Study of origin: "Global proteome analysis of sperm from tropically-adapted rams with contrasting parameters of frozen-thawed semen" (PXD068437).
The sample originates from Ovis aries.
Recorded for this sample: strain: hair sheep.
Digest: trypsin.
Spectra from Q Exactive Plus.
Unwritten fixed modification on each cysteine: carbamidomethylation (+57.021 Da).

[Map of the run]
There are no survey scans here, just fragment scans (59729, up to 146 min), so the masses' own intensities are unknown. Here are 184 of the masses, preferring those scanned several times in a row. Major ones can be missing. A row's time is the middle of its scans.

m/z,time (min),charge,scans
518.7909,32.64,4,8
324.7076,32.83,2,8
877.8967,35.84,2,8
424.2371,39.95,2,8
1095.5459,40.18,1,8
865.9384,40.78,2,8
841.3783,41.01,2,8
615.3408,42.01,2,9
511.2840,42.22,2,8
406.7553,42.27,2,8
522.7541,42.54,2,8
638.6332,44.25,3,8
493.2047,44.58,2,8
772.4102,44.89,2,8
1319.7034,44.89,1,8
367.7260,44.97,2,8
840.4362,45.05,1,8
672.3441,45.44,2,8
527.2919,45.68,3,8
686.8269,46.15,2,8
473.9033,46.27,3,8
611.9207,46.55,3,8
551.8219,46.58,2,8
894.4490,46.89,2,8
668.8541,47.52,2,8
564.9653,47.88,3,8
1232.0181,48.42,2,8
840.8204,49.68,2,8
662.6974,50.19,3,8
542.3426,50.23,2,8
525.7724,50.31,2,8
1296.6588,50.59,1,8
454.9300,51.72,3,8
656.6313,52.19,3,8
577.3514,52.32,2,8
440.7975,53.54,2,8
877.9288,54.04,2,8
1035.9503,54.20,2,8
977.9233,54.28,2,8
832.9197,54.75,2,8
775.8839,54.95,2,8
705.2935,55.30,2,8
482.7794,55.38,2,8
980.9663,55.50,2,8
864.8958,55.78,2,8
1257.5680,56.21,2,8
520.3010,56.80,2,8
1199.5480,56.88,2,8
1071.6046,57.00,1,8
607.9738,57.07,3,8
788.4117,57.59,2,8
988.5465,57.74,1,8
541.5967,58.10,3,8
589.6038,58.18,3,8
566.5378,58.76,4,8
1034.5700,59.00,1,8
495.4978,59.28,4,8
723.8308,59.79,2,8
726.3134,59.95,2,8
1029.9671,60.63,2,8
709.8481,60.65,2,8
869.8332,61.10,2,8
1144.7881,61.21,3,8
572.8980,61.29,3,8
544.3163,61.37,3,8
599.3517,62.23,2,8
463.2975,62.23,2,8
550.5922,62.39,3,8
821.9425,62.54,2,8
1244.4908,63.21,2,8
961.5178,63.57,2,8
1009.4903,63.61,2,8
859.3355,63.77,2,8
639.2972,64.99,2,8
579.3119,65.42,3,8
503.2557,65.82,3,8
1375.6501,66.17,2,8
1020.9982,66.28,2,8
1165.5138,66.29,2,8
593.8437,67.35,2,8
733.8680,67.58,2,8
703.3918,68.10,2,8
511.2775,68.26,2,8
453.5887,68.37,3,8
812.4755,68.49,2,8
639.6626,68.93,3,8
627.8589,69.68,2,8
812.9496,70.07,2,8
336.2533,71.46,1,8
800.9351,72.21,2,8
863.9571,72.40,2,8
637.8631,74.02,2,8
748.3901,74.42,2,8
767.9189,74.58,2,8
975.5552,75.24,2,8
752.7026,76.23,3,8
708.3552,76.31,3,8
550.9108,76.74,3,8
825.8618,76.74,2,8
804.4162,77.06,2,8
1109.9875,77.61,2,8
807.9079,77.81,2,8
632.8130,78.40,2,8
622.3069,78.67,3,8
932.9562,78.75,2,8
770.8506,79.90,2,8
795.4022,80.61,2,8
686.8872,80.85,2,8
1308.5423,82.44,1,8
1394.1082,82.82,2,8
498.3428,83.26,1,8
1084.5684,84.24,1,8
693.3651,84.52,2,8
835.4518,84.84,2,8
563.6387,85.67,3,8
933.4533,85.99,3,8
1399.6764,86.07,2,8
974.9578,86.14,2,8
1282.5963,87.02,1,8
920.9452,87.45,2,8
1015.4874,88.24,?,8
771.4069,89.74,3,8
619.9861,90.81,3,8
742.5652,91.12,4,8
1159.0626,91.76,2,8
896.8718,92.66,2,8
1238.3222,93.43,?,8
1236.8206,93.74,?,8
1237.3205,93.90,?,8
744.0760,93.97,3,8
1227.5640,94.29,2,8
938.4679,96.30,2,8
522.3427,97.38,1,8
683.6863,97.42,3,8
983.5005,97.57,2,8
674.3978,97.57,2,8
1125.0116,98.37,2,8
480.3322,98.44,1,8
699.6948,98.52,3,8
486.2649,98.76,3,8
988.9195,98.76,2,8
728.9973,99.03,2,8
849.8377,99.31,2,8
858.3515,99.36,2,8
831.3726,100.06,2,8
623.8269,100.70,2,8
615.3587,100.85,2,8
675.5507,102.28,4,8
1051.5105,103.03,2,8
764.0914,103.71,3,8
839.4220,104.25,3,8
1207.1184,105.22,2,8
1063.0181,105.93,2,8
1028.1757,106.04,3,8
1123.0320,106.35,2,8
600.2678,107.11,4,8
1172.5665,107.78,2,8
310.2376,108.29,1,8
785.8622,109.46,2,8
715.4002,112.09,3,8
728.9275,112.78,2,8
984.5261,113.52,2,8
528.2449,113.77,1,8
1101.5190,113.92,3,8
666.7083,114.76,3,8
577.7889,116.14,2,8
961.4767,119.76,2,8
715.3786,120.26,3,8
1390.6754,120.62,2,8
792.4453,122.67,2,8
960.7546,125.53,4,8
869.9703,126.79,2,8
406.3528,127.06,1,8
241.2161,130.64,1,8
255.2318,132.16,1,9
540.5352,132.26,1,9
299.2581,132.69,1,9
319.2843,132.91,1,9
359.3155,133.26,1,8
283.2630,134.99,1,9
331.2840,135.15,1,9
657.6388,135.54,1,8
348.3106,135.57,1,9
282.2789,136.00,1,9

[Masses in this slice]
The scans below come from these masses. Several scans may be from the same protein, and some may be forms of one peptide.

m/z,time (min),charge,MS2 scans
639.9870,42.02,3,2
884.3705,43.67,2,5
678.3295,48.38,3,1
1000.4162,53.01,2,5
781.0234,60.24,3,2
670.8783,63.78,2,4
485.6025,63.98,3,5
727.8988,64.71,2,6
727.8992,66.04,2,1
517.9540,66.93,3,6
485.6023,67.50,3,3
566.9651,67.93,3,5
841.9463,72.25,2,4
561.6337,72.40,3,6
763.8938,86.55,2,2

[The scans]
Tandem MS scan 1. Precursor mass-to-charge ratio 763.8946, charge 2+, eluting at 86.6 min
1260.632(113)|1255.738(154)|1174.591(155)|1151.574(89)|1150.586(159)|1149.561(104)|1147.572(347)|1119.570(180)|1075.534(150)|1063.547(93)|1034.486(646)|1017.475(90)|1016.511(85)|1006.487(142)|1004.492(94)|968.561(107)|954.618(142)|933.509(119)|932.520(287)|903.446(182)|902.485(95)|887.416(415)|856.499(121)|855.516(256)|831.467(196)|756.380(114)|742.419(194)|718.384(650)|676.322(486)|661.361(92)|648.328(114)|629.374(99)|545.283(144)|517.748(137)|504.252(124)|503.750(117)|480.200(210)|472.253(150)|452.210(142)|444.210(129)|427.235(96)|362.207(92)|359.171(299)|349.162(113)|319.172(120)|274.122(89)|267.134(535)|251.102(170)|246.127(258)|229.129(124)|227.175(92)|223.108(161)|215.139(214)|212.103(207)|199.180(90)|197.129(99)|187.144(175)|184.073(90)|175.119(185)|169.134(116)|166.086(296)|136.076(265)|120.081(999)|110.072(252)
Peak labels: 166.086 -> y1 +F; 267.134 -> y2 +T; 480.200 -> b4; 676.322 -> b6 +PV; 887.416 -> b8 +PN; 444.210 -> b8^2; 1034.486 -> b9 +F; 517.748 -> b9^2; 1147.572 -> b10 +L; 362.207 -> y3-H2O; 932.520 -> y8-H2O; 933.509 -> y8-NH3; 452.210 -> a4; 648.328 -> a6; 1006.487 -> a9; 1119.570 -> a10; 169.134 -> internal PV-CO; 187.144 -> internal LT-CO; 197.129 -> internal PV; 199.180 -> internal LL-CO; 212.103 -> internal PN; 215.139 -> internal LT; 227.175 -> internal LL; 349.162 -> internal PNH; 359.171 -> internal PNF; 472.253 -> internal PNFL; 545.283 -> internal PNHPV; 110.072 -> H immonium; 120.081 -> F immonium
What it could be:
1. MPNHPVPNFLLTF, probability 99%

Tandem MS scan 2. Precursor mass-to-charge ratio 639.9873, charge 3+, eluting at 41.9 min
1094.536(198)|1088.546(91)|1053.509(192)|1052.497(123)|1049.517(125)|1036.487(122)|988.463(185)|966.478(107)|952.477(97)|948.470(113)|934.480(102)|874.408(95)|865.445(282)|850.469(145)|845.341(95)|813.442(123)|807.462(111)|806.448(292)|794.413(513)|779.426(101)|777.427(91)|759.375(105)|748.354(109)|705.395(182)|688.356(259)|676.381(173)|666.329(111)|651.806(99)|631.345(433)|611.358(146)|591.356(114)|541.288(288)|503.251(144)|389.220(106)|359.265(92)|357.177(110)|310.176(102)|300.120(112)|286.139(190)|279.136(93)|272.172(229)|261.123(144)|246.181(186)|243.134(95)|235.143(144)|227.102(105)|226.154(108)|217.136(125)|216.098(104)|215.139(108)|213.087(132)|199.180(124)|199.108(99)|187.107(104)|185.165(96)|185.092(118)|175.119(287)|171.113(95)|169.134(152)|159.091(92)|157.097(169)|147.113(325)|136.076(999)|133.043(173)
Peak labels: 147.113 -> y1 +K; 246.181 -> y2 +V; 359.265 -> y3 +I; 591.356 -> y5 +TM; 705.395 -> y6 +N; 806.448 -> y7 +T; 966.478 -> y8 +C; 1053.509 -> y9 +S; 226.154 -> b2 +KP; 389.220 -> b3 +Y; 631.345 -> b5 +LE; 794.413 -> b6 +Y; 865.445 -> b7 +A; 952.477 -> b8 +S; 948.470 -> y8-H2O; 1036.487 -> y9-NH3; 215.139 -> internal LE-CO; 216.098 -> internal TN; 243.134 -> internal LE; 261.123 -> internal PY; 503.251 -> internal PYLE; 133.043 -> C(cam) immonium; 136.076 -> Y immonium
What it could be:
1. KPYLEYASCTNTMIVK, probability 99%

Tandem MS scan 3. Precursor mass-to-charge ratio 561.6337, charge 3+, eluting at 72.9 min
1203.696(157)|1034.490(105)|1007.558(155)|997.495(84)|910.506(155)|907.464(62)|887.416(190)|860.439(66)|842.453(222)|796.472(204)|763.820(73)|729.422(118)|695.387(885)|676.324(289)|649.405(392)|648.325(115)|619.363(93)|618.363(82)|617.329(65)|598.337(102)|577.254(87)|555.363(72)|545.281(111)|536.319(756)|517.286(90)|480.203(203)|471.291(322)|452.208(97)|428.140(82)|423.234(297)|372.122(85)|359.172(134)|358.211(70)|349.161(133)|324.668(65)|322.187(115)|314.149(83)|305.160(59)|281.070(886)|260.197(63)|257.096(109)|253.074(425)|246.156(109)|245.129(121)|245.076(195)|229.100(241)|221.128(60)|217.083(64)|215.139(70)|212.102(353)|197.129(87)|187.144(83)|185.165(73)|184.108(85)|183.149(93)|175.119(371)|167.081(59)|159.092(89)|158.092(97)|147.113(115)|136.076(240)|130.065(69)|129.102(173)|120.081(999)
Against scan 1, the neutral mass is about 156.10 Da heavier. The peaks in common include that scan's b4, b6, b8 and b9. Moved by the same mass: scan 1's y1 to 322.187 (y2 here), y2 to 423.234 (y3 here).
Peak labels: 175.119 -> y1 +R; 322.187 -> y2 +F; 423.234 -> y3 +T; 536.319 -> y4 +L; 649.405 -> y5 +L; 796.472 -> y6 +F; 910.506 -> y7 +N; 1007.558 -> y8 +P; 1203.696 -> y10 +PV; 229.100 -> b2 +MP; 480.203 -> b4 +NH; 577.254 -> b5 +P; 676.324 -> b6 +V; 887.416 -> b8 +PN; 1034.490 -> b9 +F; 158.092 -> y1-NH3; 305.160 -> y2-NH3; 452.208 -> a4; 648.325 -> a6; 184.108 -> internal PN-CO; 187.144 -> internal LT-CO; 197.129 -> internal PV; 212.102 -> internal PN; 215.139 -> internal LT; 349.161 -> internal PNH; 359.172 -> internal PNF; 545.281 -> internal PNHPV; 120.081 -> F immonium
What it could be:
1. MPNHPVPNFLLTFR, probability 99%

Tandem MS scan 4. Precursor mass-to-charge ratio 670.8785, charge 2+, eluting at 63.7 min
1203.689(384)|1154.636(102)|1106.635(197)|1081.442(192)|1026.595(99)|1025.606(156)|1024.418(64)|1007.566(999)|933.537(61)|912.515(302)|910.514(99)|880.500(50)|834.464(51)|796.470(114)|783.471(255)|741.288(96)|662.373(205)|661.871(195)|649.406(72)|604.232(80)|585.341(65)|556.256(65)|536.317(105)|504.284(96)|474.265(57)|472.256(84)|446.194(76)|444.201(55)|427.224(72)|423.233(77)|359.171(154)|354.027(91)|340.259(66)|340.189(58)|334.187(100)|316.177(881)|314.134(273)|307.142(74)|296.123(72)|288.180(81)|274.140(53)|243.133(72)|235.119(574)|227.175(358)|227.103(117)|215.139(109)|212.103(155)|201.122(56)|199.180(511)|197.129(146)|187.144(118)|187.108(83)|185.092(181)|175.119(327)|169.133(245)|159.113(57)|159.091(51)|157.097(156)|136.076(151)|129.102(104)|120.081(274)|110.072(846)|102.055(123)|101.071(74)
Compared with scan 3, the neutral mass is about 342.14 Da lighter. The peaks in common include scan 3's y1, y3, y4, y5, y6, y7, y8 and y10. Moved by the same mass: scan 3's b5 to 235.119 (b2 here), b6 to 334.187 (b3 here).
Peak labels: 175.119 -> y1 +R; 423.233 -> y3 +TF; 536.317 -> y4 +L; 649.406 -> y5 +L; 796.470 -> y6 +F; 910.514 -> y7 +N; 1007.566 -> y8 +P; 504.284 -> y8^2; 1106.635 -> y9 +V; 1203.689 -> y10 +P; 235.119 -> b2 +HP; 334.187 -> b3 +V; 316.177 -> b3-H2O; 661.871 -> precursor-H2O^2; 169.133 -> internal PV-CO; 187.144 -> internal LT-CO; 197.129 -> internal PV; 199.180 -> internal LL-CO; 212.103 -> internal PN; 215.139 -> internal LT; 227.175 -> internal LL; 359.171 -> internal PNF; 472.256 -> internal PNFL; 585.341 -> internal PNFLL; 110.072 -> H immonium; 120.081 -> F immonium; 662.373 -> precursor-H2O^2 isotope
What it could be:
1. HPVPNFLLTFR, probability 99%

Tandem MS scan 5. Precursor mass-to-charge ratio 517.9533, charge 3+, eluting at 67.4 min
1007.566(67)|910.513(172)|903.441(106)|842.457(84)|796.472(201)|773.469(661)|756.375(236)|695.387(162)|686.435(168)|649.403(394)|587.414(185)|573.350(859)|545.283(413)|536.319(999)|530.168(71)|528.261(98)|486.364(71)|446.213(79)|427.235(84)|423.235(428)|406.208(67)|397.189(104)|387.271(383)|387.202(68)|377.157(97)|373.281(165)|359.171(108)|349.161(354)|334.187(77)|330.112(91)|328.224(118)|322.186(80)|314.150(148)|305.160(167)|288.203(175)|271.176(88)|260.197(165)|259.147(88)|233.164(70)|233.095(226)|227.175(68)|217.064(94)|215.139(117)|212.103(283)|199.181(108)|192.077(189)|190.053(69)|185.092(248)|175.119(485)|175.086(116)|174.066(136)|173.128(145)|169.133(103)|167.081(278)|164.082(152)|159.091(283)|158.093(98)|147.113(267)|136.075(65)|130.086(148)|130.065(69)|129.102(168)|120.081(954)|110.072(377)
Relative to scan 3, this peptide measures about 131.04 Da lighter. The peaks in common include scan 3's y1, y2, y3, y4, y5, y6, y7 and y8. Moved by the same mass: that scan's b4 to 349.161 (b3 here), b5 to 446.213 (b4 here), b6 to 545.283 (b5 here), b8 to 756.375 (b7 here), b9 to 903.441 (b8 here).
Peak labels: 175.119 -> y1 +R; 322.186 -> y2 +F; 423.235 -> y3 +T; 536.319 -> y4 +L; 649.403 -> y5 +L; 796.472 -> y6 +F; 910.513 -> y7 +N; 1007.566 -> y8 +P; 212.103 -> b2 +PN; 349.161 -> b3 +H; 175.086 -> b3^2; 446.213 -> b4 +P; 545.283 -> b5 +V; 756.375 -> b7 +PN; 903.441 -> b8 +F; 158.093 -> y1-NH3; 305.160 -> y2-NH3; 406.208 -> y3-NH3; 528.261 -> b5-NH3; 199.181 -> internal LL-CO; 215.139 -> internal LT; 227.175 -> internal LL; 328.224 -> internal LLT; 334.187 -> internal HPV; 359.171 -> internal PNF; 110.072 -> H immonium; 120.081 -> F immonium
What it could be:
1. PNHPVPNFLLTFR, probability 99%

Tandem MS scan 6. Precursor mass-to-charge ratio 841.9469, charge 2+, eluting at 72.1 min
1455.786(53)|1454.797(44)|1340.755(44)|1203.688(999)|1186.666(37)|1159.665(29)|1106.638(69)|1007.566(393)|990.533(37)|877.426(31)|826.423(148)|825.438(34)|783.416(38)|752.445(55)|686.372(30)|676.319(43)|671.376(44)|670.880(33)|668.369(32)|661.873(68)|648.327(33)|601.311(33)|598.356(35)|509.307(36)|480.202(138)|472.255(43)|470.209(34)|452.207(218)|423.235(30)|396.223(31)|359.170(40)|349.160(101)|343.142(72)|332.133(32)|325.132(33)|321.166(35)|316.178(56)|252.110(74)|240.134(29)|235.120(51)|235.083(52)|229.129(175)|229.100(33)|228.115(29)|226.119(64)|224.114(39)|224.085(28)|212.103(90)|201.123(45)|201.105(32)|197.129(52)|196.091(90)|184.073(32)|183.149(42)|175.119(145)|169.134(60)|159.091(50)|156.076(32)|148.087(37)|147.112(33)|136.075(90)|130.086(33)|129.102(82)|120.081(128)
Same neutral mass as scan 3, at another charge. Shared peaks include that scan's b2, b4, b6, y1, y3, y8 and y10.
Peak labels: 175.119 -> y1 +R; 423.235 -> y3 +TF; 1007.566 -> y8; 1106.638 -> y9 +V; 1203.688 -> y10 +P; 1340.755 -> y11 +H; 670.880 -> y11^2; 1454.797 -> y12 +N; 229.100 -> b2 +MP; 343.142 -> b3 +N; 480.202 -> b4 +H; 676.319 -> b6 +PV; 990.533 -> y8-NH3; 1186.666 -> y10-NH3; 661.873 -> y11-H2O^2; 325.132 -> b3-H2O; 201.105 -> a2; 452.207 -> a4; 648.327 -> a6; 169.134 -> internal PV-CO; 197.129 -> internal PV; 212.103 -> internal PN; 224.114 -> internal NH-CO; 235.120 -> internal HP; 252.110 -> internal NH; 349.160 -> internal PNH; 359.170 -> internal PNF; 472.255 -> internal PNFL; 120.081 -> F immonium; 671.376 -> y11^2 isotope
What it could be:
1. MPNHPVPNFLLTFR, probability 99%

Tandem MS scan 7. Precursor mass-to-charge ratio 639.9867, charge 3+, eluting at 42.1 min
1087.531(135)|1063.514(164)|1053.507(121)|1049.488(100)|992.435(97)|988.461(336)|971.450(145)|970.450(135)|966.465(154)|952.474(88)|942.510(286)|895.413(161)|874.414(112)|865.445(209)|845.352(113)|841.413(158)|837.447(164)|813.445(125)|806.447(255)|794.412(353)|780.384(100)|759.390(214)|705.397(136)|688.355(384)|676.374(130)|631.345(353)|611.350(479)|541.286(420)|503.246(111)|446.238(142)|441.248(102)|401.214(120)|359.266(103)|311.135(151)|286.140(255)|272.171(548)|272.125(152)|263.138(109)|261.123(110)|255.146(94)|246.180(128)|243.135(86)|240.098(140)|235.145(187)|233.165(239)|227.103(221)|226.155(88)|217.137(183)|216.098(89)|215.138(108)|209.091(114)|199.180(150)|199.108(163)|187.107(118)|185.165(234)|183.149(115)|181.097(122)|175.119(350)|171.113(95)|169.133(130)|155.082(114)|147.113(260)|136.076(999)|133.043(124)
The same precursor as scan 2 and at about the same time. Recurring here: scan 2's b7, b8, y1, y2, y3, y6, y7 and y9.
Peak labels: 147.113 -> y1 +K; 246.180 -> y2 +V; 359.266 -> y3 +I; 705.397 -> y6 +NTM; 806.447 -> y7 +T; 1053.507 -> y9 +SC; 226.155 -> b2 +KP; 631.345 -> b5 +YLE; 794.412 -> b6 +Y; 865.445 -> b7 +A; 952.474 -> b8 +S; 837.447 -> a7; 503.246 -> internal PYLE; 133.043 -> C(cam) immonium; 136.076 -> Y immonium
What it could be:
1. KPYLEYASCTNTMIVK, probability 99%

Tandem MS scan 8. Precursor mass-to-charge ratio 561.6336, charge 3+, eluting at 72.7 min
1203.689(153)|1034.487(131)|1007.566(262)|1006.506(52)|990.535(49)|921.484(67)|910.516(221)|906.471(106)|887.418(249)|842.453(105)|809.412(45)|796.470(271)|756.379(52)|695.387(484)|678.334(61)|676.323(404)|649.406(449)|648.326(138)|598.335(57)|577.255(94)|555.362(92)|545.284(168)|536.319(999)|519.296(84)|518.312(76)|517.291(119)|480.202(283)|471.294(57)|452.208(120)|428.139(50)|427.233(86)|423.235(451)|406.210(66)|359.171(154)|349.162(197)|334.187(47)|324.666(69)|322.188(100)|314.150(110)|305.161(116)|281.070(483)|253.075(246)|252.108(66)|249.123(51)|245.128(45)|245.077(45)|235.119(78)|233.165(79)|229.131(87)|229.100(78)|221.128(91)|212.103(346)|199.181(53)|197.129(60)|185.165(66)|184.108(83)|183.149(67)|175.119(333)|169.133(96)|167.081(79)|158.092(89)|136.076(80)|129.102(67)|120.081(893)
The same neutral mass as scan 6, in a different charge state. Shared peaks include that scan's b2, b4, b6, y1, y3, y8 and y10.
Peak labels: 175.119 -> y1 +R; 322.188 -> y2 +F; 423.235 -> y3 +T; 536.319 -> y4 +L; 649.406 -> y5 +L; 796.470 -> y6 +F; 910.516 -> y7 +N; 1007.566 -> y8 +P; 1203.689 -> y10 +PV; 229.100 -> b2 +MP; 480.202 -> b4 +NH; 577.255 -> b5 +P; 676.323 -> b6 +V; 887.418 -> b8 +PN; 1034.487 -> b9 +F; 158.092 -> y1-NH3; 305.161 -> y2-NH3; 406.210 -> y3-NH3; 518.312 -> y4-H2O; 519.296 -> y4-NH3; 990.535 -> y8-NH3; 452.208 -> a4; 648.326 -> a6; 169.133 -> internal PV-CO; 184.108 -> internal PN-CO; 197.129 -> internal PV; 212.103 -> internal PN; 221.128 -> internal TF-CO; 235.119 -> internal HP; 249.123 -> internal TF; 252.108 -> internal NH; 334.187 -> internal HPV; 349.162 -> internal PNH; 359.171 -> internal PNF; 545.284 -> internal PNHPV; 120.081 -> F immonium
What it could be:
1. MPNHPVPNFLLTFR, probability 99%

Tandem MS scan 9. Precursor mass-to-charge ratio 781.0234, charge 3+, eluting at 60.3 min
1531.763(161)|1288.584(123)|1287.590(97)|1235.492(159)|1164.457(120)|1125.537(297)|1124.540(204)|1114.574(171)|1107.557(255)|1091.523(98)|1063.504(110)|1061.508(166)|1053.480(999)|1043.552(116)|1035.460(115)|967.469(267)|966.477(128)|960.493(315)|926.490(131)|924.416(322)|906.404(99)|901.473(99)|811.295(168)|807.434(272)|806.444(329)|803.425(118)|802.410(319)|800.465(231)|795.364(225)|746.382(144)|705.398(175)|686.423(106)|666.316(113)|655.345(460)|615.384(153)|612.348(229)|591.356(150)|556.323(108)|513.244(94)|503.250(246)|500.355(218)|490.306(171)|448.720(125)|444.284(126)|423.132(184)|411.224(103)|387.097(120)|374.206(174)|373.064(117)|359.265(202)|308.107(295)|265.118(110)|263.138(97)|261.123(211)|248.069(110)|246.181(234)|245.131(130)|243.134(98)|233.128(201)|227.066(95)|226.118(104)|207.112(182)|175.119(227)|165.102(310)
Peak labels: -
What it could be: unidentified

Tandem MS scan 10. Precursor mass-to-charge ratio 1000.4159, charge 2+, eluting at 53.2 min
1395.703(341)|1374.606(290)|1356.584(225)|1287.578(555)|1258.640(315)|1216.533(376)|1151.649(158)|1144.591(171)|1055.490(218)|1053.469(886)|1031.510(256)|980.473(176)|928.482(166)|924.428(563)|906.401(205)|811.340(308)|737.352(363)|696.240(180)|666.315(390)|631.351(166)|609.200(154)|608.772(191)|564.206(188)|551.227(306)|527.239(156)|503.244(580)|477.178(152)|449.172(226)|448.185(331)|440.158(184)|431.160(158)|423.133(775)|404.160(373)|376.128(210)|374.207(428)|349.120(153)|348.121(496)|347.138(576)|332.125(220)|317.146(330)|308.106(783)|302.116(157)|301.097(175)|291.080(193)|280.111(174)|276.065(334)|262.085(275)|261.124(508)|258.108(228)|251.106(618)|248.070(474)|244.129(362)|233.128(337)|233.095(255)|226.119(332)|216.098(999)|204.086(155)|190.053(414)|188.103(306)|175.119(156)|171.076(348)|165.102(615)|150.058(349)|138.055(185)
Peak labels: 150.058 -> y1 +M; 251.106 -> y2 +T; 308.106 -> b2 +FC; 423.133 -> b3 +D; 551.227 -> b4 +K; 811.340 -> b6 +PY; 924.428 -> b7 +L; 1053.469 -> b8 +E; 527.239 -> b8^2; 1216.533 -> b9 +Y; 608.772 -> b9^2; 1287.578 -> b10 +A; 1374.606 -> b11 +S; 233.095 -> y2-H2O; 347.138 -> y3-H2O; 348.121 -> y3-NH3; 448.185 -> y4-H2O; 449.172 -> y4-NH3; 609.200 -> y5-NH3; 1356.584 -> b11-H2O; 280.111 -> a2; 188.103 -> internal TN-CO; 216.098 -> internal TN; 233.128 -> internal PY-CO; 244.129 -> internal DK; 248.070 -> internal SC; 261.124 -> internal PY; 262.085 -> internal CT; 276.065 -> internal CD; 317.146 -> internal TNT; 349.120 -> internal SCT; 374.207 -> internal PYL; 376.128 -> internal CTN; 404.160 -> internal CDK; 477.178 -> internal CTNT; 666.315 -> internal PYLEY; 737.352 -> internal PYLEYA
What it could be:
1. FCDKPYLEYASCTNTM, probability 99%

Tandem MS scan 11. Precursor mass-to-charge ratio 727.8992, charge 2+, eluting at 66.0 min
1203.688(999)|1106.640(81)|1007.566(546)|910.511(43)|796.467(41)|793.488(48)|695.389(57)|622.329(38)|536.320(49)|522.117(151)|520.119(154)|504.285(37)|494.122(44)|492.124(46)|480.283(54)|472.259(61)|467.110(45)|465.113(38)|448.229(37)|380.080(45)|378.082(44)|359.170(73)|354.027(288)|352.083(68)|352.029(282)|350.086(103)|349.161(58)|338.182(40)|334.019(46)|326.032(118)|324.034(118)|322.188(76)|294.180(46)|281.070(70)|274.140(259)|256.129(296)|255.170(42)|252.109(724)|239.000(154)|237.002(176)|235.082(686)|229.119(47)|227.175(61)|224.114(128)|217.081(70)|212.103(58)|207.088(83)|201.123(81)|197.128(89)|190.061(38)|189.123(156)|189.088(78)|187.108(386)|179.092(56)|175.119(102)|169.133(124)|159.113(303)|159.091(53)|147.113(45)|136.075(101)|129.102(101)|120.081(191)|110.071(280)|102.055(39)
Compared with scan 5, this peptide measures about 97.05 Da lighter. Recurring here: that scan's y1, y2, y4, y6, y7 and y8. Moved by the same mass: scan 5's b3 to 252.109 (b2 here), b4 to 349.161 (b3 here), b5 to 448.229 (b4 here).
Peak labels: 175.119 -> y1 +R; 322.188 -> y2 +F; 536.320 -> y4 +LT; 796.467 -> y6 +FL; 910.511 -> y7 +N; 1007.566 -> y8 +P; 504.285 -> y8^2; 1106.640 -> y9 +V; 1203.688 -> y10 +P; 252.109 -> b2 +NH; 349.161 -> b3 +P; 448.229 -> b4 +V; 235.082 -> b2-NH3; 224.114 -> a2; 169.133 -> internal PV-CO; 197.128 -> internal PV; 212.103 -> internal PN; 227.175 -> internal LL; 294.180 -> internal PVP; 359.170 -> internal PNF; 110.071 -> H immonium; 120.081 -> F immonium
What it could be:
1. NHPVPNFLLTFR, probability 99%

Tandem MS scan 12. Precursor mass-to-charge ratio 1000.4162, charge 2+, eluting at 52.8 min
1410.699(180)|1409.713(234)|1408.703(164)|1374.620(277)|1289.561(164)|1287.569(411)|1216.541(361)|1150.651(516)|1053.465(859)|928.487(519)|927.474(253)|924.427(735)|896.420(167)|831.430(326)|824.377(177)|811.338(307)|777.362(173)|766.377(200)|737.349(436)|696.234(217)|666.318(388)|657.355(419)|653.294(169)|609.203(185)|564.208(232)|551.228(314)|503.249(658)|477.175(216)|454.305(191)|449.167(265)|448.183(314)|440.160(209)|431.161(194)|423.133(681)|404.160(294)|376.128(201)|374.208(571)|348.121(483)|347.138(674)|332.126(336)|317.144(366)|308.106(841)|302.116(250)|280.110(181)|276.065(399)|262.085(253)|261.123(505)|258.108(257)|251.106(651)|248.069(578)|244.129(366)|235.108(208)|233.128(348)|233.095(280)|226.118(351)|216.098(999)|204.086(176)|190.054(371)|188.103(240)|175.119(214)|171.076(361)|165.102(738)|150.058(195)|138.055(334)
Same precursor as scan 10 and at about the same time. The peaks in common include that scan's b4, b6, b7, b8, b9, b10, y1 and y2.
Peak labels: 150.058 -> y1 +M; 251.106 -> y2 +T; 308.106 -> b2 +FC; 423.133 -> b3 +D; 551.228 -> b4 +K; 811.338 -> b6 +PY; 924.427 -> b7 +L; 1053.465 -> b8 +E; 1216.541 -> b9 +Y; 1287.569 -> b10 +A; 233.095 -> y2-H2O; 347.138 -> y3-H2O; 348.121 -> y3-NH3; 448.183 -> y4-H2O; 449.167 -> y4-NH3; 609.203 -> y5-NH3; 696.234 -> y6-NH3; 280.110 -> a2; 317.144 -> internal TNT; 374.208 -> internal PYL; 376.128 -> internal CTN; 404.160 -> internal CDK; 477.175 -> internal CTNT; 503.249 -> internal PYLE; 737.349 -> internal PYLEYA
What it could be:
1. FCDKPYLEYASCTNTM, probability 99%

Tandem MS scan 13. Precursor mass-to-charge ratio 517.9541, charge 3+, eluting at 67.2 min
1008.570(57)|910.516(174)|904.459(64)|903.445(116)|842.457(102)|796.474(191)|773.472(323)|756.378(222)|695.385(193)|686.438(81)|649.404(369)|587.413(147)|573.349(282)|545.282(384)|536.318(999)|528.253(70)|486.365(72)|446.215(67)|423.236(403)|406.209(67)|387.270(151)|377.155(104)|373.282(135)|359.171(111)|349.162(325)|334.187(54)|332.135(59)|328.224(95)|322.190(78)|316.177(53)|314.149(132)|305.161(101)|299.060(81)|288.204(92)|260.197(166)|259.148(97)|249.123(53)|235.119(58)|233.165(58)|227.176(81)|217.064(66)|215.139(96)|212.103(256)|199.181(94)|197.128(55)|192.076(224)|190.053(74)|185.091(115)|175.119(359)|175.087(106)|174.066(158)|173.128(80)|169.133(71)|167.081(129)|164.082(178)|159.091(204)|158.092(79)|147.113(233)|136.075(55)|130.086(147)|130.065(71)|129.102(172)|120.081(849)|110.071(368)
The same precursor as scan 5 and at about the same time. The peaks in common include scan 5's b8, y1, y2, y3, y4, y5, y6 and y7.
Peak labels: 175.119 -> y1 +R; 322.190 -> y2 +F; 423.236 -> y3 +T; 536.318 -> y4 +L; 649.404 -> y5 +L; 796.474 -> y6 +F; 910.516 -> y7 +N; 212.103 -> b2 +PN; 349.162 -> b3 +H; 175.087 -> b3^2; 446.215 -> b4 +P; 545.282 -> b5 +V; 756.378 -> b7 +PN; 903.445 -> b8 +F; 158.092 -> y1-NH3; 305.161 -> y2-NH3; 406.209 -> y3-NH3; 332.135 -> b3-NH3; 528.253 -> b5-NH3; 169.133 -> internal PV-CO; 197.128 -> internal PV; 199.181 -> internal LL-CO; 215.139 -> internal LT; 227.176 -> internal LL; 235.119 -> internal HP; 249.123 -> internal TF; 328.224 -> internal LLT; 334.187 -> internal HPV; 359.171 -> internal PNF; 110.071 -> H immonium; 120.081 -> F immonium
What it could be:
1. PNHPVPNFLLTFR, probability 99%

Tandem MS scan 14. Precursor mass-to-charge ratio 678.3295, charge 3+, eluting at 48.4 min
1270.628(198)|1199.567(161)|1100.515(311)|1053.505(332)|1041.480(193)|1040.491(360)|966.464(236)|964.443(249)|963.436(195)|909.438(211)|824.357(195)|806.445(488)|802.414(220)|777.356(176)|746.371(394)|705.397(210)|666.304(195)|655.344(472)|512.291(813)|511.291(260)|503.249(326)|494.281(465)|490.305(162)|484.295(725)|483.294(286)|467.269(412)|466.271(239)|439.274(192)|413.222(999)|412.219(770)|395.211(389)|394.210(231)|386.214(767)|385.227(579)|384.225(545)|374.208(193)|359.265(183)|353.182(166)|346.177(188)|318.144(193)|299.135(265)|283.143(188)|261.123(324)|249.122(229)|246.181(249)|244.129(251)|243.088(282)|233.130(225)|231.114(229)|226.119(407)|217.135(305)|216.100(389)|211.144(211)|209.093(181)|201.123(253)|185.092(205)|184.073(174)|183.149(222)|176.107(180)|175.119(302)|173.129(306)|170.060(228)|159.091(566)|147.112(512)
Against scan 2, this peptide measures about 115.03 Da heavier. Recurring here: that scan's y1, y2, y3, y6, y7 and y9. Moved by the same mass: scan 2's b5 to 746.371 (b6 here), b6 to 909.438 (b7 here).
Peak labels: 147.112 -> y1 +K; 246.181 -> y2 +V; 359.265 -> y3 +I; 490.305 -> y4 +M; 705.397 -> y6 +NT; 806.445 -> y7 +T; 1053.505 -> y9 +SC; 244.129 -> b2 +DK; 746.371 -> b6; 909.438 -> b7 +Y; 395.211 -> y7-NH3^2; 226.119 -> b2-H2O; 963.436 -> b8-NH3; 346.177 -> internal TMI; 374.208 -> internal PYL; 503.249 -> internal PYLE
What it could be:
1. DKPYLEYASCTNTMIVK, probability 99%

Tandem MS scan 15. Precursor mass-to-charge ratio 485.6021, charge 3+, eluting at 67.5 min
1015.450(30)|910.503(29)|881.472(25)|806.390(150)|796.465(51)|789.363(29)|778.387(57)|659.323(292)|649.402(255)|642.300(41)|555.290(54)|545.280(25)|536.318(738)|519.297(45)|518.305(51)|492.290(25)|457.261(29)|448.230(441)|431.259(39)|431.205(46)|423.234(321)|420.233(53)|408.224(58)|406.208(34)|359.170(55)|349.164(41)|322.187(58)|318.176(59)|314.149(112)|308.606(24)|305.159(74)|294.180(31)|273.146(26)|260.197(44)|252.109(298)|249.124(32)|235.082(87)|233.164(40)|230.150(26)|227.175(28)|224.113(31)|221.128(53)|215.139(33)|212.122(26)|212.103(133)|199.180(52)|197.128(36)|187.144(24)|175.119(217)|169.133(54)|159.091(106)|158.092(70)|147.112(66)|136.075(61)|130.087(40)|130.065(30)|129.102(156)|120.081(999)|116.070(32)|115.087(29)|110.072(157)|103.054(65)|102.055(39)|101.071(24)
The same neutral mass as scan 11, at another charge. Shared peaks include scan 11's b2, b3, b4, y1, y2, y4, y6 and y7.
Peak labels: 175.119 -> y1 +R; 322.187 -> y2 +F; 423.234 -> y3 +T; 212.122 -> y3^2; 536.318 -> y4 +L; 649.402 -> y5 +L; 796.465 -> y6 +F; 910.503 -> y7 +N; 252.109 -> b2 +NH; 349.164 -> b3 +P; 448.230 -> b4 +V; 545.280 -> b5 +P; 273.146 -> b5^2; 659.323 -> b6 +N; 806.390 -> b7 +F; 158.092 -> y1-NH3; 305.159 -> y2-NH3; 406.208 -> y3-NH3; 518.305 -> y4-H2O; 519.297 -> y4-NH3; 235.082 -> b2-NH3; 431.205 -> b4-NH3; 642.300 -> b6-NH3; 789.363 -> b7-NH3; 224.113 -> a2; 420.233 -> a4; 169.133 -> internal PV-CO; 187.144 -> internal LT-CO; 197.128 -> internal PV; 199.180 -> internal LL-CO; 212.103 -> internal PN; 215.139 -> internal LT; 221.128 -> internal TF-CO; 227.175 -> internal LL; 249.124 -> internal TF; 294.180 -> internal PVP; 359.170 -> internal PNF; 408.224 -> internal PVPN; 555.290 -> internal PVPNF; 110.072 -> H immonium; 120.081 -> F immonium
What it could be:
1. NHPVPNFLLTFR, probability 99%

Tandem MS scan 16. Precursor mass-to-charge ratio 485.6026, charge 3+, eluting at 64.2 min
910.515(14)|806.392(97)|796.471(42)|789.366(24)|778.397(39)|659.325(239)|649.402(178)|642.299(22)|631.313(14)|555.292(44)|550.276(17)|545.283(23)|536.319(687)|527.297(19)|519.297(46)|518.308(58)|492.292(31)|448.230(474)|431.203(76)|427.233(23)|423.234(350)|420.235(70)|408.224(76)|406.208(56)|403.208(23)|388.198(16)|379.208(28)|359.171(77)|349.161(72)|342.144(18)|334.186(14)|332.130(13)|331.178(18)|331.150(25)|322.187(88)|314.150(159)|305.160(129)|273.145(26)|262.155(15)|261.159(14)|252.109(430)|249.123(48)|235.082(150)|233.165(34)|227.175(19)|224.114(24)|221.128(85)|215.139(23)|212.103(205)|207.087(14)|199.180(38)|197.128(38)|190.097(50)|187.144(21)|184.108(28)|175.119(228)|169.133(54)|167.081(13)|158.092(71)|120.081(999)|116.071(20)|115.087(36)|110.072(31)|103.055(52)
Same precursor as scan 15, but 3 min earlier. Shared peaks include scan 15's b7, y1, y2, y3, y4, y5, y6 and y7.
Peak labels: 175.119 -> y1 +R; 322.187 -> y2 +F; 423.234 -> y3 +T; 536.319 -> y4 +L; 649.402 -> y5 +L; 796.471 -> y6 +F; 910.515 -> y7 +N; 252.109 -> b2 +NH; 349.161 -> b3 +P; 448.230 -> b4 +V; 545.283 -> b5 +P; 273.145 -> b5^2; 659.325 -> b6 +N; 806.392 -> b7 +F; 158.092 -> y1-NH3; 305.160 -> y2-NH3; 406.208 -> y3-NH3; 518.308 -> y4-H2O; 519.297 -> y4-NH3; 235.082 -> b2-NH3; 331.150 -> b3-H2O; 431.203 -> b4-NH3; 642.299 -> b6-NH3; 789.366 -> b7-NH3; 224.114 -> a2; 420.235 -> a4; 778.397 -> a7; 169.133 -> internal PV-CO; 184.108 -> internal PN-CO; 187.144 -> internal LT-CO; 197.128 -> internal PV; 199.180 -> internal LL-CO; 212.103 -> internal PN; 215.139 -> internal LT; 221.128 -> internal TF-CO; 227.175 -> internal LL; 233.165 -> internal FL-CO; 249.123 -> internal TF; 261.159 -> internal FL; 334.186 -> internal HPV; 359.171 -> internal PNF; 408.224 -> internal PVPN; 555.292 -> internal PVPNF; 110.072 -> H immonium; 120.081 -> F immonium
What it could be:
1. NHPVPNFLLTFR, probability 99%

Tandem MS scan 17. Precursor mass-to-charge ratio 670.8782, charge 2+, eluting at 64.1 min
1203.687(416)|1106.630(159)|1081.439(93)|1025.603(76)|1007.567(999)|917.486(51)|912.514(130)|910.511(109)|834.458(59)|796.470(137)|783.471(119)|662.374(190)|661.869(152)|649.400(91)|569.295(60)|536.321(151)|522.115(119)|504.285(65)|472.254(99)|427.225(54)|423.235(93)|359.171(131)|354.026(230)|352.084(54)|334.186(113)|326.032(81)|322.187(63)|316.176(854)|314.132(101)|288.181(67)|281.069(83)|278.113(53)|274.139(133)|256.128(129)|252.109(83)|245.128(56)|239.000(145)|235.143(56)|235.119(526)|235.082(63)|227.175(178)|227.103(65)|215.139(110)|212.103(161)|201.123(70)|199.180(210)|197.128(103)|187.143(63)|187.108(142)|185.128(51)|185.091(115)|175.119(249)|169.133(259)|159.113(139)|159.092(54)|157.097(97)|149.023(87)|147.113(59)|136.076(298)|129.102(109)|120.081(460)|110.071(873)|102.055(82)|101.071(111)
Same precursor as scan 4 and at about the same time. Recurring here: that scan's y4, y5, y6, y7, y8, y8^2, y9 and y10.
Peak labels: 175.119 -> y1 +R; 322.187 -> y2 +F; 423.235 -> y3 +T; 536.321 -> y4 +L; 649.400 -> y5 +L; 796.470 -> y6 +F; 910.511 -> y7 +N; 1007.567 -> y8 +P; 504.285 -> y8^2; 1106.630 -> y9 +V; 1203.687 -> y10 +P; 235.119 -> b2 +HP; 334.186 -> b3 +V; 316.176 -> b3-H2O; 661.869 -> precursor-H2O^2; 169.133 -> internal PV-CO; 187.143 -> internal LT-CO; 197.128 -> internal PV; 199.180 -> internal LL-CO; 212.103 -> internal PN; 215.139 -> internal LT; 227.175 -> internal LL; 359.171 -> internal PNF; 472.254 -> internal PNFL; 110.071 -> H immonium; 120.081 -> F immonium; 662.374 -> precursor-H2O^2 isotope
What it could be:
1. HPVPNFLLTFR, probability 99%

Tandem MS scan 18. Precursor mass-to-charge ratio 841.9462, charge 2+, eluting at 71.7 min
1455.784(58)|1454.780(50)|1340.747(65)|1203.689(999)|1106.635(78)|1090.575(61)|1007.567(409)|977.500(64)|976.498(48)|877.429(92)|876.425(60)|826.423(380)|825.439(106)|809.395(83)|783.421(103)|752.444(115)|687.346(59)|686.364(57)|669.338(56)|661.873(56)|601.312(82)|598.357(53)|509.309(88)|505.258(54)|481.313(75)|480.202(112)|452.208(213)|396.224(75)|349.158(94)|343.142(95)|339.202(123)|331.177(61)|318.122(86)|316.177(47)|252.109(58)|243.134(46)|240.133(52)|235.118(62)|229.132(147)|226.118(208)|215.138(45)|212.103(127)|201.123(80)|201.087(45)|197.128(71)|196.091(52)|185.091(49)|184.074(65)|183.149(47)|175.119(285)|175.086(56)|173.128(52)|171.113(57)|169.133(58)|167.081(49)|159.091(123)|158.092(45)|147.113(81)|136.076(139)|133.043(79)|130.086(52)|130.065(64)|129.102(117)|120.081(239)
The same neutral mass as scan 8, at another charge. Shared peaks include scan 8's b4, y1, y8 and y10.
Peak labels: 175.119 -> y1 +R; 1007.567 -> y8; 1106.635 -> y9 +V; 1203.689 -> y10 +P; 1340.747 -> y11 +H; 1454.780 -> y12 +N; 343.142 -> b3 +MPN; 480.202 -> b4 +H; 158.092 -> y1-NH3; 661.873 -> y11-H2O^2; 452.208 -> a4; 120.081 -> F immonium; 1455.784 -> y12 isotope
What it could be:
1. MPNHPVPNFLLTFR, probability 90%

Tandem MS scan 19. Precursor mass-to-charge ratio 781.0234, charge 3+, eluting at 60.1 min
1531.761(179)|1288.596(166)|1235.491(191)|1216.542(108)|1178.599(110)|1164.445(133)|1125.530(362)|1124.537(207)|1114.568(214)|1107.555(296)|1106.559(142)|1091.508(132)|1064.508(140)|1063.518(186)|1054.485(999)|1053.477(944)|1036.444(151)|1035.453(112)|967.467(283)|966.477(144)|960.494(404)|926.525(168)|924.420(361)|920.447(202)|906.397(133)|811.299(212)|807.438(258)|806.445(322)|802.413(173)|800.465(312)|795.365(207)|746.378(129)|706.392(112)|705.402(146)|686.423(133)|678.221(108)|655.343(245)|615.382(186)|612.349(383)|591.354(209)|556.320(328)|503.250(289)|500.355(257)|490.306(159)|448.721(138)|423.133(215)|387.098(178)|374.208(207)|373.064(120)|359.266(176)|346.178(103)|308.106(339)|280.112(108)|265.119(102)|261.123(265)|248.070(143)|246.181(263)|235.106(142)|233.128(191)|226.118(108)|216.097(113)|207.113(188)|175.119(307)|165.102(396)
Relative to scan 14, this peptide measures about 308.08 Da heavier. The peaks in common include scan 14's y2, y3 and y4.
Peak labels: 246.181 -> y2 +VK; 359.266 -> y3 +I; 490.306 -> y4 +M; 591.354 -> y5 +T; 706.392 -> y6 +N[Deamidated]; 807.438 -> y7 +T; 967.467 -> y8 +C; 1054.485 -> y9 +S; 1125.530 -> y10 +A; 1288.596 -> y11 +Y; 308.106 -> b2 +FC; 423.133 -> b3 +D; 924.420 -> b7; 1053.477 -> b8 +E; 1216.542 -> b9 +Y; 1035.453 -> b8-H2O; 1036.444 -> b8-NH3; 280.112 -> a2; 346.178 -> internal TMI; 374.208 -> internal PYL; 503.250 -> internal PYLE
What it could be:
1. FCDKPYLEYASCTN[Deamidated]TMIVK, probability 80%

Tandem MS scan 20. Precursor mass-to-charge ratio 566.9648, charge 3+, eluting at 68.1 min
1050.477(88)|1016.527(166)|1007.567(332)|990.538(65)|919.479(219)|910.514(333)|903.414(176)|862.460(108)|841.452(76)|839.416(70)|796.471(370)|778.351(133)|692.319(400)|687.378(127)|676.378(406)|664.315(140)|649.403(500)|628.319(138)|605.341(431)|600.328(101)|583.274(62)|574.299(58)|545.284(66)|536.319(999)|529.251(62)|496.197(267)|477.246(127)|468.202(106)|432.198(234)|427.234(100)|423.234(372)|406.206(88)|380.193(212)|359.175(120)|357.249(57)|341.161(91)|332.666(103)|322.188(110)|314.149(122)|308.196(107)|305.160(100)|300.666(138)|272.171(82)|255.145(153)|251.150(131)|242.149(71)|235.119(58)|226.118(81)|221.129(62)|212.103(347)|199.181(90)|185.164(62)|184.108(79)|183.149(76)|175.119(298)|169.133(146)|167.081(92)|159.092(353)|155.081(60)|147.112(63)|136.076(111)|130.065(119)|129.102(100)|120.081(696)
Compared with scan 3, the neutral mass is about 15.99 Da heavier. Recurring here: that scan's y1, y2, y3, y4, y5, y6, y7 and y8. Shifted by that mass: that scan's b4 to 496.197, b6 to 692.319, b8 to 903.414, b9 to 1050.477.
Peak labels: 175.119 -> y1 +R; 322.188 -> y2 +F; 423.234 -> y3 +T; 536.319 -> y4 +L; 649.403 -> y5 +L; 796.471 -> y6 +F; 910.514 -> y7 +N; 1007.567 -> y8 +P; 496.197 -> b4; 692.319 -> b6 +PV; 903.414 -> b8 +PN; 1050.477 -> b9 +F; 305.160 -> y2-NH3; 406.206 -> y3-NH3; 990.538 -> y8-NH3; 432.198 -> b4-CH4SO; 529.251 -> b5-CH4SO; 628.319 -> b6-CH4SO; 839.416 -> b8-CH4SO; 468.202 -> a4; 184.108 -> internal PN-CO; 212.103 -> internal PN; 235.119 -> internal HP; 545.284 -> internal PNHPV; 120.081 -> F immonium
What it could be:
1. M[Oxidation]PNHPVPNFLLTFR, probability 98%

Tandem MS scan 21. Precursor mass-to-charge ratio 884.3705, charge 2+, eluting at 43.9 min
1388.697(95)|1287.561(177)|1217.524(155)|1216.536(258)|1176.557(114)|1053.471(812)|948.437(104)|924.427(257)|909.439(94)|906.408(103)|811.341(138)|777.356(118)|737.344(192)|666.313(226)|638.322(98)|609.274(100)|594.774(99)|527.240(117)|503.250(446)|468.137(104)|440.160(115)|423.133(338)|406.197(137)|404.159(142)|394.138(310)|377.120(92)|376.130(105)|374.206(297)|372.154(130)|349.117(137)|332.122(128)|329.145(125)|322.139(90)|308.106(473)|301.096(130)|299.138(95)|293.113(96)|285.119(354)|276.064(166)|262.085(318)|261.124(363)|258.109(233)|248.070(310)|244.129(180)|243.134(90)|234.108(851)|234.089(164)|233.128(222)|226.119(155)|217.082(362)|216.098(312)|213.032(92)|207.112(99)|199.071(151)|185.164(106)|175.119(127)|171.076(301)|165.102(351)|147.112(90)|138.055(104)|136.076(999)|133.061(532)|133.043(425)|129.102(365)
Against scan 10, this peptide measures about 232.09 Da lighter. Shared peaks include that scan's b2, b3, b6, b7, b8, b8^2, b9 and b10.
Peak labels: 133.061 -> y1 +N; 234.108 -> y2 +T; 394.138 -> y3 +C; 1217.524 -> y10; 308.106 -> b2 +FC; 423.133 -> b3 +D; 811.341 -> b6 +KPY; 924.427 -> b7 +L; 1053.471 -> b8 +E; 527.240 -> b8^2; 1216.536 -> b9 +Y; 1287.561 -> b10 +A; 216.098 -> y2-H2O; 217.082 -> y2-NH3; 376.130 -> y3-H2O; 906.408 -> b7-H2O; 233.128 -> internal PY-CO; 234.089 -> internal CT-CO; 243.134 -> internal LE; 244.129 -> internal DK; 248.070 -> internal SC; 261.124 -> internal PY; 262.085 -> internal CT; 276.064 -> internal CD; 293.113 -> internal EY; 322.139 -> internal YAS; 349.117 -> internal SCT; 374.206 -> internal PYL; 404.159 -> internal CDK; 406.197 -> internal YLE; 503.250 -> internal PYLE; 666.313 -> internal PYLEY; 737.344 -> internal PYLEYA; 133.043 -> C(cam) immonium; 136.076 -> Y immonium
What it could be:
1. FCDKPYLEYASCTN, probability 99%

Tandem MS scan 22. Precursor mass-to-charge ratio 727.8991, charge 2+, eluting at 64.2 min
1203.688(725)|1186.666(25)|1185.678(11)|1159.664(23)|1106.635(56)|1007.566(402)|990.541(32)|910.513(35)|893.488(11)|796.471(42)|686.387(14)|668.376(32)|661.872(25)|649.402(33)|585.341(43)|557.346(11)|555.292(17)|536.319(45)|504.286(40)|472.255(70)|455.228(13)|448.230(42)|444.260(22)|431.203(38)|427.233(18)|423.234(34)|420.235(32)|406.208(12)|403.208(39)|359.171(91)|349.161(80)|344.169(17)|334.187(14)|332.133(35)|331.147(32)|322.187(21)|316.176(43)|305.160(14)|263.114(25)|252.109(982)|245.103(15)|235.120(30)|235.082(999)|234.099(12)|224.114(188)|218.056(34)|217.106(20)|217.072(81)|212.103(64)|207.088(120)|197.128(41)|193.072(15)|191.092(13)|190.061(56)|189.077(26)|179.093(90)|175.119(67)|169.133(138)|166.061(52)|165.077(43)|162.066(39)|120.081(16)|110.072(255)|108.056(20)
The same precursor as scan 11, but 2 min earlier. The peaks in common include that scan's y2, y4, y6, y7, y8, y8^2, y9 and y10.
Peak labels: 175.119 -> y1 +R; 322.187 -> y2 +F; 423.234 -> y3 +T; 536.319 -> y4 +L; 649.402 -> y5 +L; 796.471 -> y6 +F; 910.513 -> y7 +N; 1007.566 -> y8 +P; 504.286 -> y8^2; 1106.635 -> y9 +V; 1203.688 -> y10 +P; 252.109 -> b2 +NH; 349.161 -> b3 +P; 448.230 -> b4 +V; 305.160 -> y2-NH3; 406.208 -> y3-NH3; 893.488 -> y7-NH3; 990.541 -> y8-NH3; 1185.678 -> y10-H2O; 1186.666 -> y10-NH3; 661.872 -> y11-H2O^2; 234.099 -> b2-H2O; 235.082 -> b2-NH3; 331.147 -> b3-H2O; 332.133 -> b3-NH3; 431.203 -> b4-NH3; 224.114 -> a2; 420.235 -> a4; 169.133 -> internal PV-CO; 197.128 -> internal PV; 212.103 -> internal PN; 235.120 -> internal HP; 334.187 -> internal HPV; 359.171 -> internal PNF; 472.255 -> internal PNFL; 555.292 -> internal PVPNF; 585.341 -> internal PNFLL; 668.376 -> internal PVPNFL; 686.387 -> internal PNFLLT; 110.072 -> H immonium; 120.081 -> F immonium
What it could be:
1. NHPVPNFLLTFR, probability 99%

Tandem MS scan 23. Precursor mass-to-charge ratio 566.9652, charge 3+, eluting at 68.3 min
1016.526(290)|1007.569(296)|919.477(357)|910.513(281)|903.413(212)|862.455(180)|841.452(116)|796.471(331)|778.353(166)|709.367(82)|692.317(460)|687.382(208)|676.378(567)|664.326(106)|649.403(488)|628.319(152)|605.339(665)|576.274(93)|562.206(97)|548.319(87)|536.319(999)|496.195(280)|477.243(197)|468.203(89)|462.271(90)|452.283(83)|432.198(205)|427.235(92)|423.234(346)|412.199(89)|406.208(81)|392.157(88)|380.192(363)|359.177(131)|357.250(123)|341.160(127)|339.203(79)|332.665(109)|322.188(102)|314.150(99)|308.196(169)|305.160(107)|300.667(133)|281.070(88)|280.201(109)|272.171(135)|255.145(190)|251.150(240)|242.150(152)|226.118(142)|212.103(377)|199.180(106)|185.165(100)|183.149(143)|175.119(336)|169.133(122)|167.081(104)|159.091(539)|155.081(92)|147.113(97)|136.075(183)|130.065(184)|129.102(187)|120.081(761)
The same precursor as scan 20 and at about the same time. Recurring here: that scan's y1, y2, y3, y4, y5, y6, y7 and y8.
Peak labels: 175.119 -> y1 +R; 322.188 -> y2 +F; 423.234 -> y3 +T; 536.319 -> y4 +L; 649.403 -> y5 +L; 796.471 -> y6 +F; 910.513 -> y7 +N; 1007.569 -> y8 +P; 496.195 -> b4; 692.317 -> b6 +PV; 903.413 -> b8 +PN; 305.160 -> y2-NH3; 406.208 -> y3-NH3; 432.198 -> b4-CH4SO; 628.319 -> b6-CH4SO; 468.203 -> a4; 664.326 -> a6; 120.081 -> F immonium
What it could be:
1. M[Oxidation]PNHPVPNFLLTFR, probability 98%

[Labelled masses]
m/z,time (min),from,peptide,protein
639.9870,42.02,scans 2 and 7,KPYLEYASCTNTMIVK,CUB domain-containing protein (A0A836CSK9)
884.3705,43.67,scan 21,FCDKPYLEYASCTN,CUB domain-containing protein (A0A836CSK9)
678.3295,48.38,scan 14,DKPYLEYASCTNTMIVK,CUB domain-containing protein (A0A836CSK9)
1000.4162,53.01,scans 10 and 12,FCDKPYLEYASCTNTM,CUB domain-containing protein (A0A836CSK9)
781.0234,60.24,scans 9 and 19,FCDKPYLEYASCTN[Deamidated]TMIVK (uncertain),"CUB domain-containing protein (A0A836CSK9), if the peptide is right"
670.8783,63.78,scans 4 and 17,HPVPNFLLTFR,CUB domain-containing protein (A0A836CSK9)
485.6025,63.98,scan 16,NHPVPNFLLTFR,CUB domain-containing protein (A0A836CSK9)
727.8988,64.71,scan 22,NHPVPNFLLTFR,CUB domain-containing protein (A0A836CSK9)
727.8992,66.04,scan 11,NHPVPNFLLTFR,CUB domain-containing protein (A0A836CSK9)
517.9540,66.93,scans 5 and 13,PNHPVPNFLLTFR,CUB domain-containing protein (A0A836CSK9)
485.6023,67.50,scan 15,NHPVPNFLLTFR,CUB domain-containing protein (A0A836CSK9)
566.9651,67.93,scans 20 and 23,M[Oxidation]PNHPVPNFLLTFR,CUB domain-containing protein (A0A836CSK9)
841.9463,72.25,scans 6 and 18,MPNHPVPNFLLTFR,CUB domain-containing protein (A0A836CSK9)
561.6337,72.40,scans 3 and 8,MPNHPVPNFLLTFR,CUB domain-containing protein (A0A836CSK9)
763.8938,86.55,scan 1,MPNHPVPNFLLTF,CUB domain-containing protein (A0A836CSK9)

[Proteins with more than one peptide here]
- Scans 1, 2, 3, 4, 5, 6, 7, 8, 10, 11, 12, 13, 14, 15, 16, 17, 18, 20, 21, 22 and 23: 9 peptides of CUB domain-containing protein (JEQ12_011725, A0A836CSK9). These scans cover residues 214-232 and 236-249 of its 252 residues. Scan 19 may belong here too.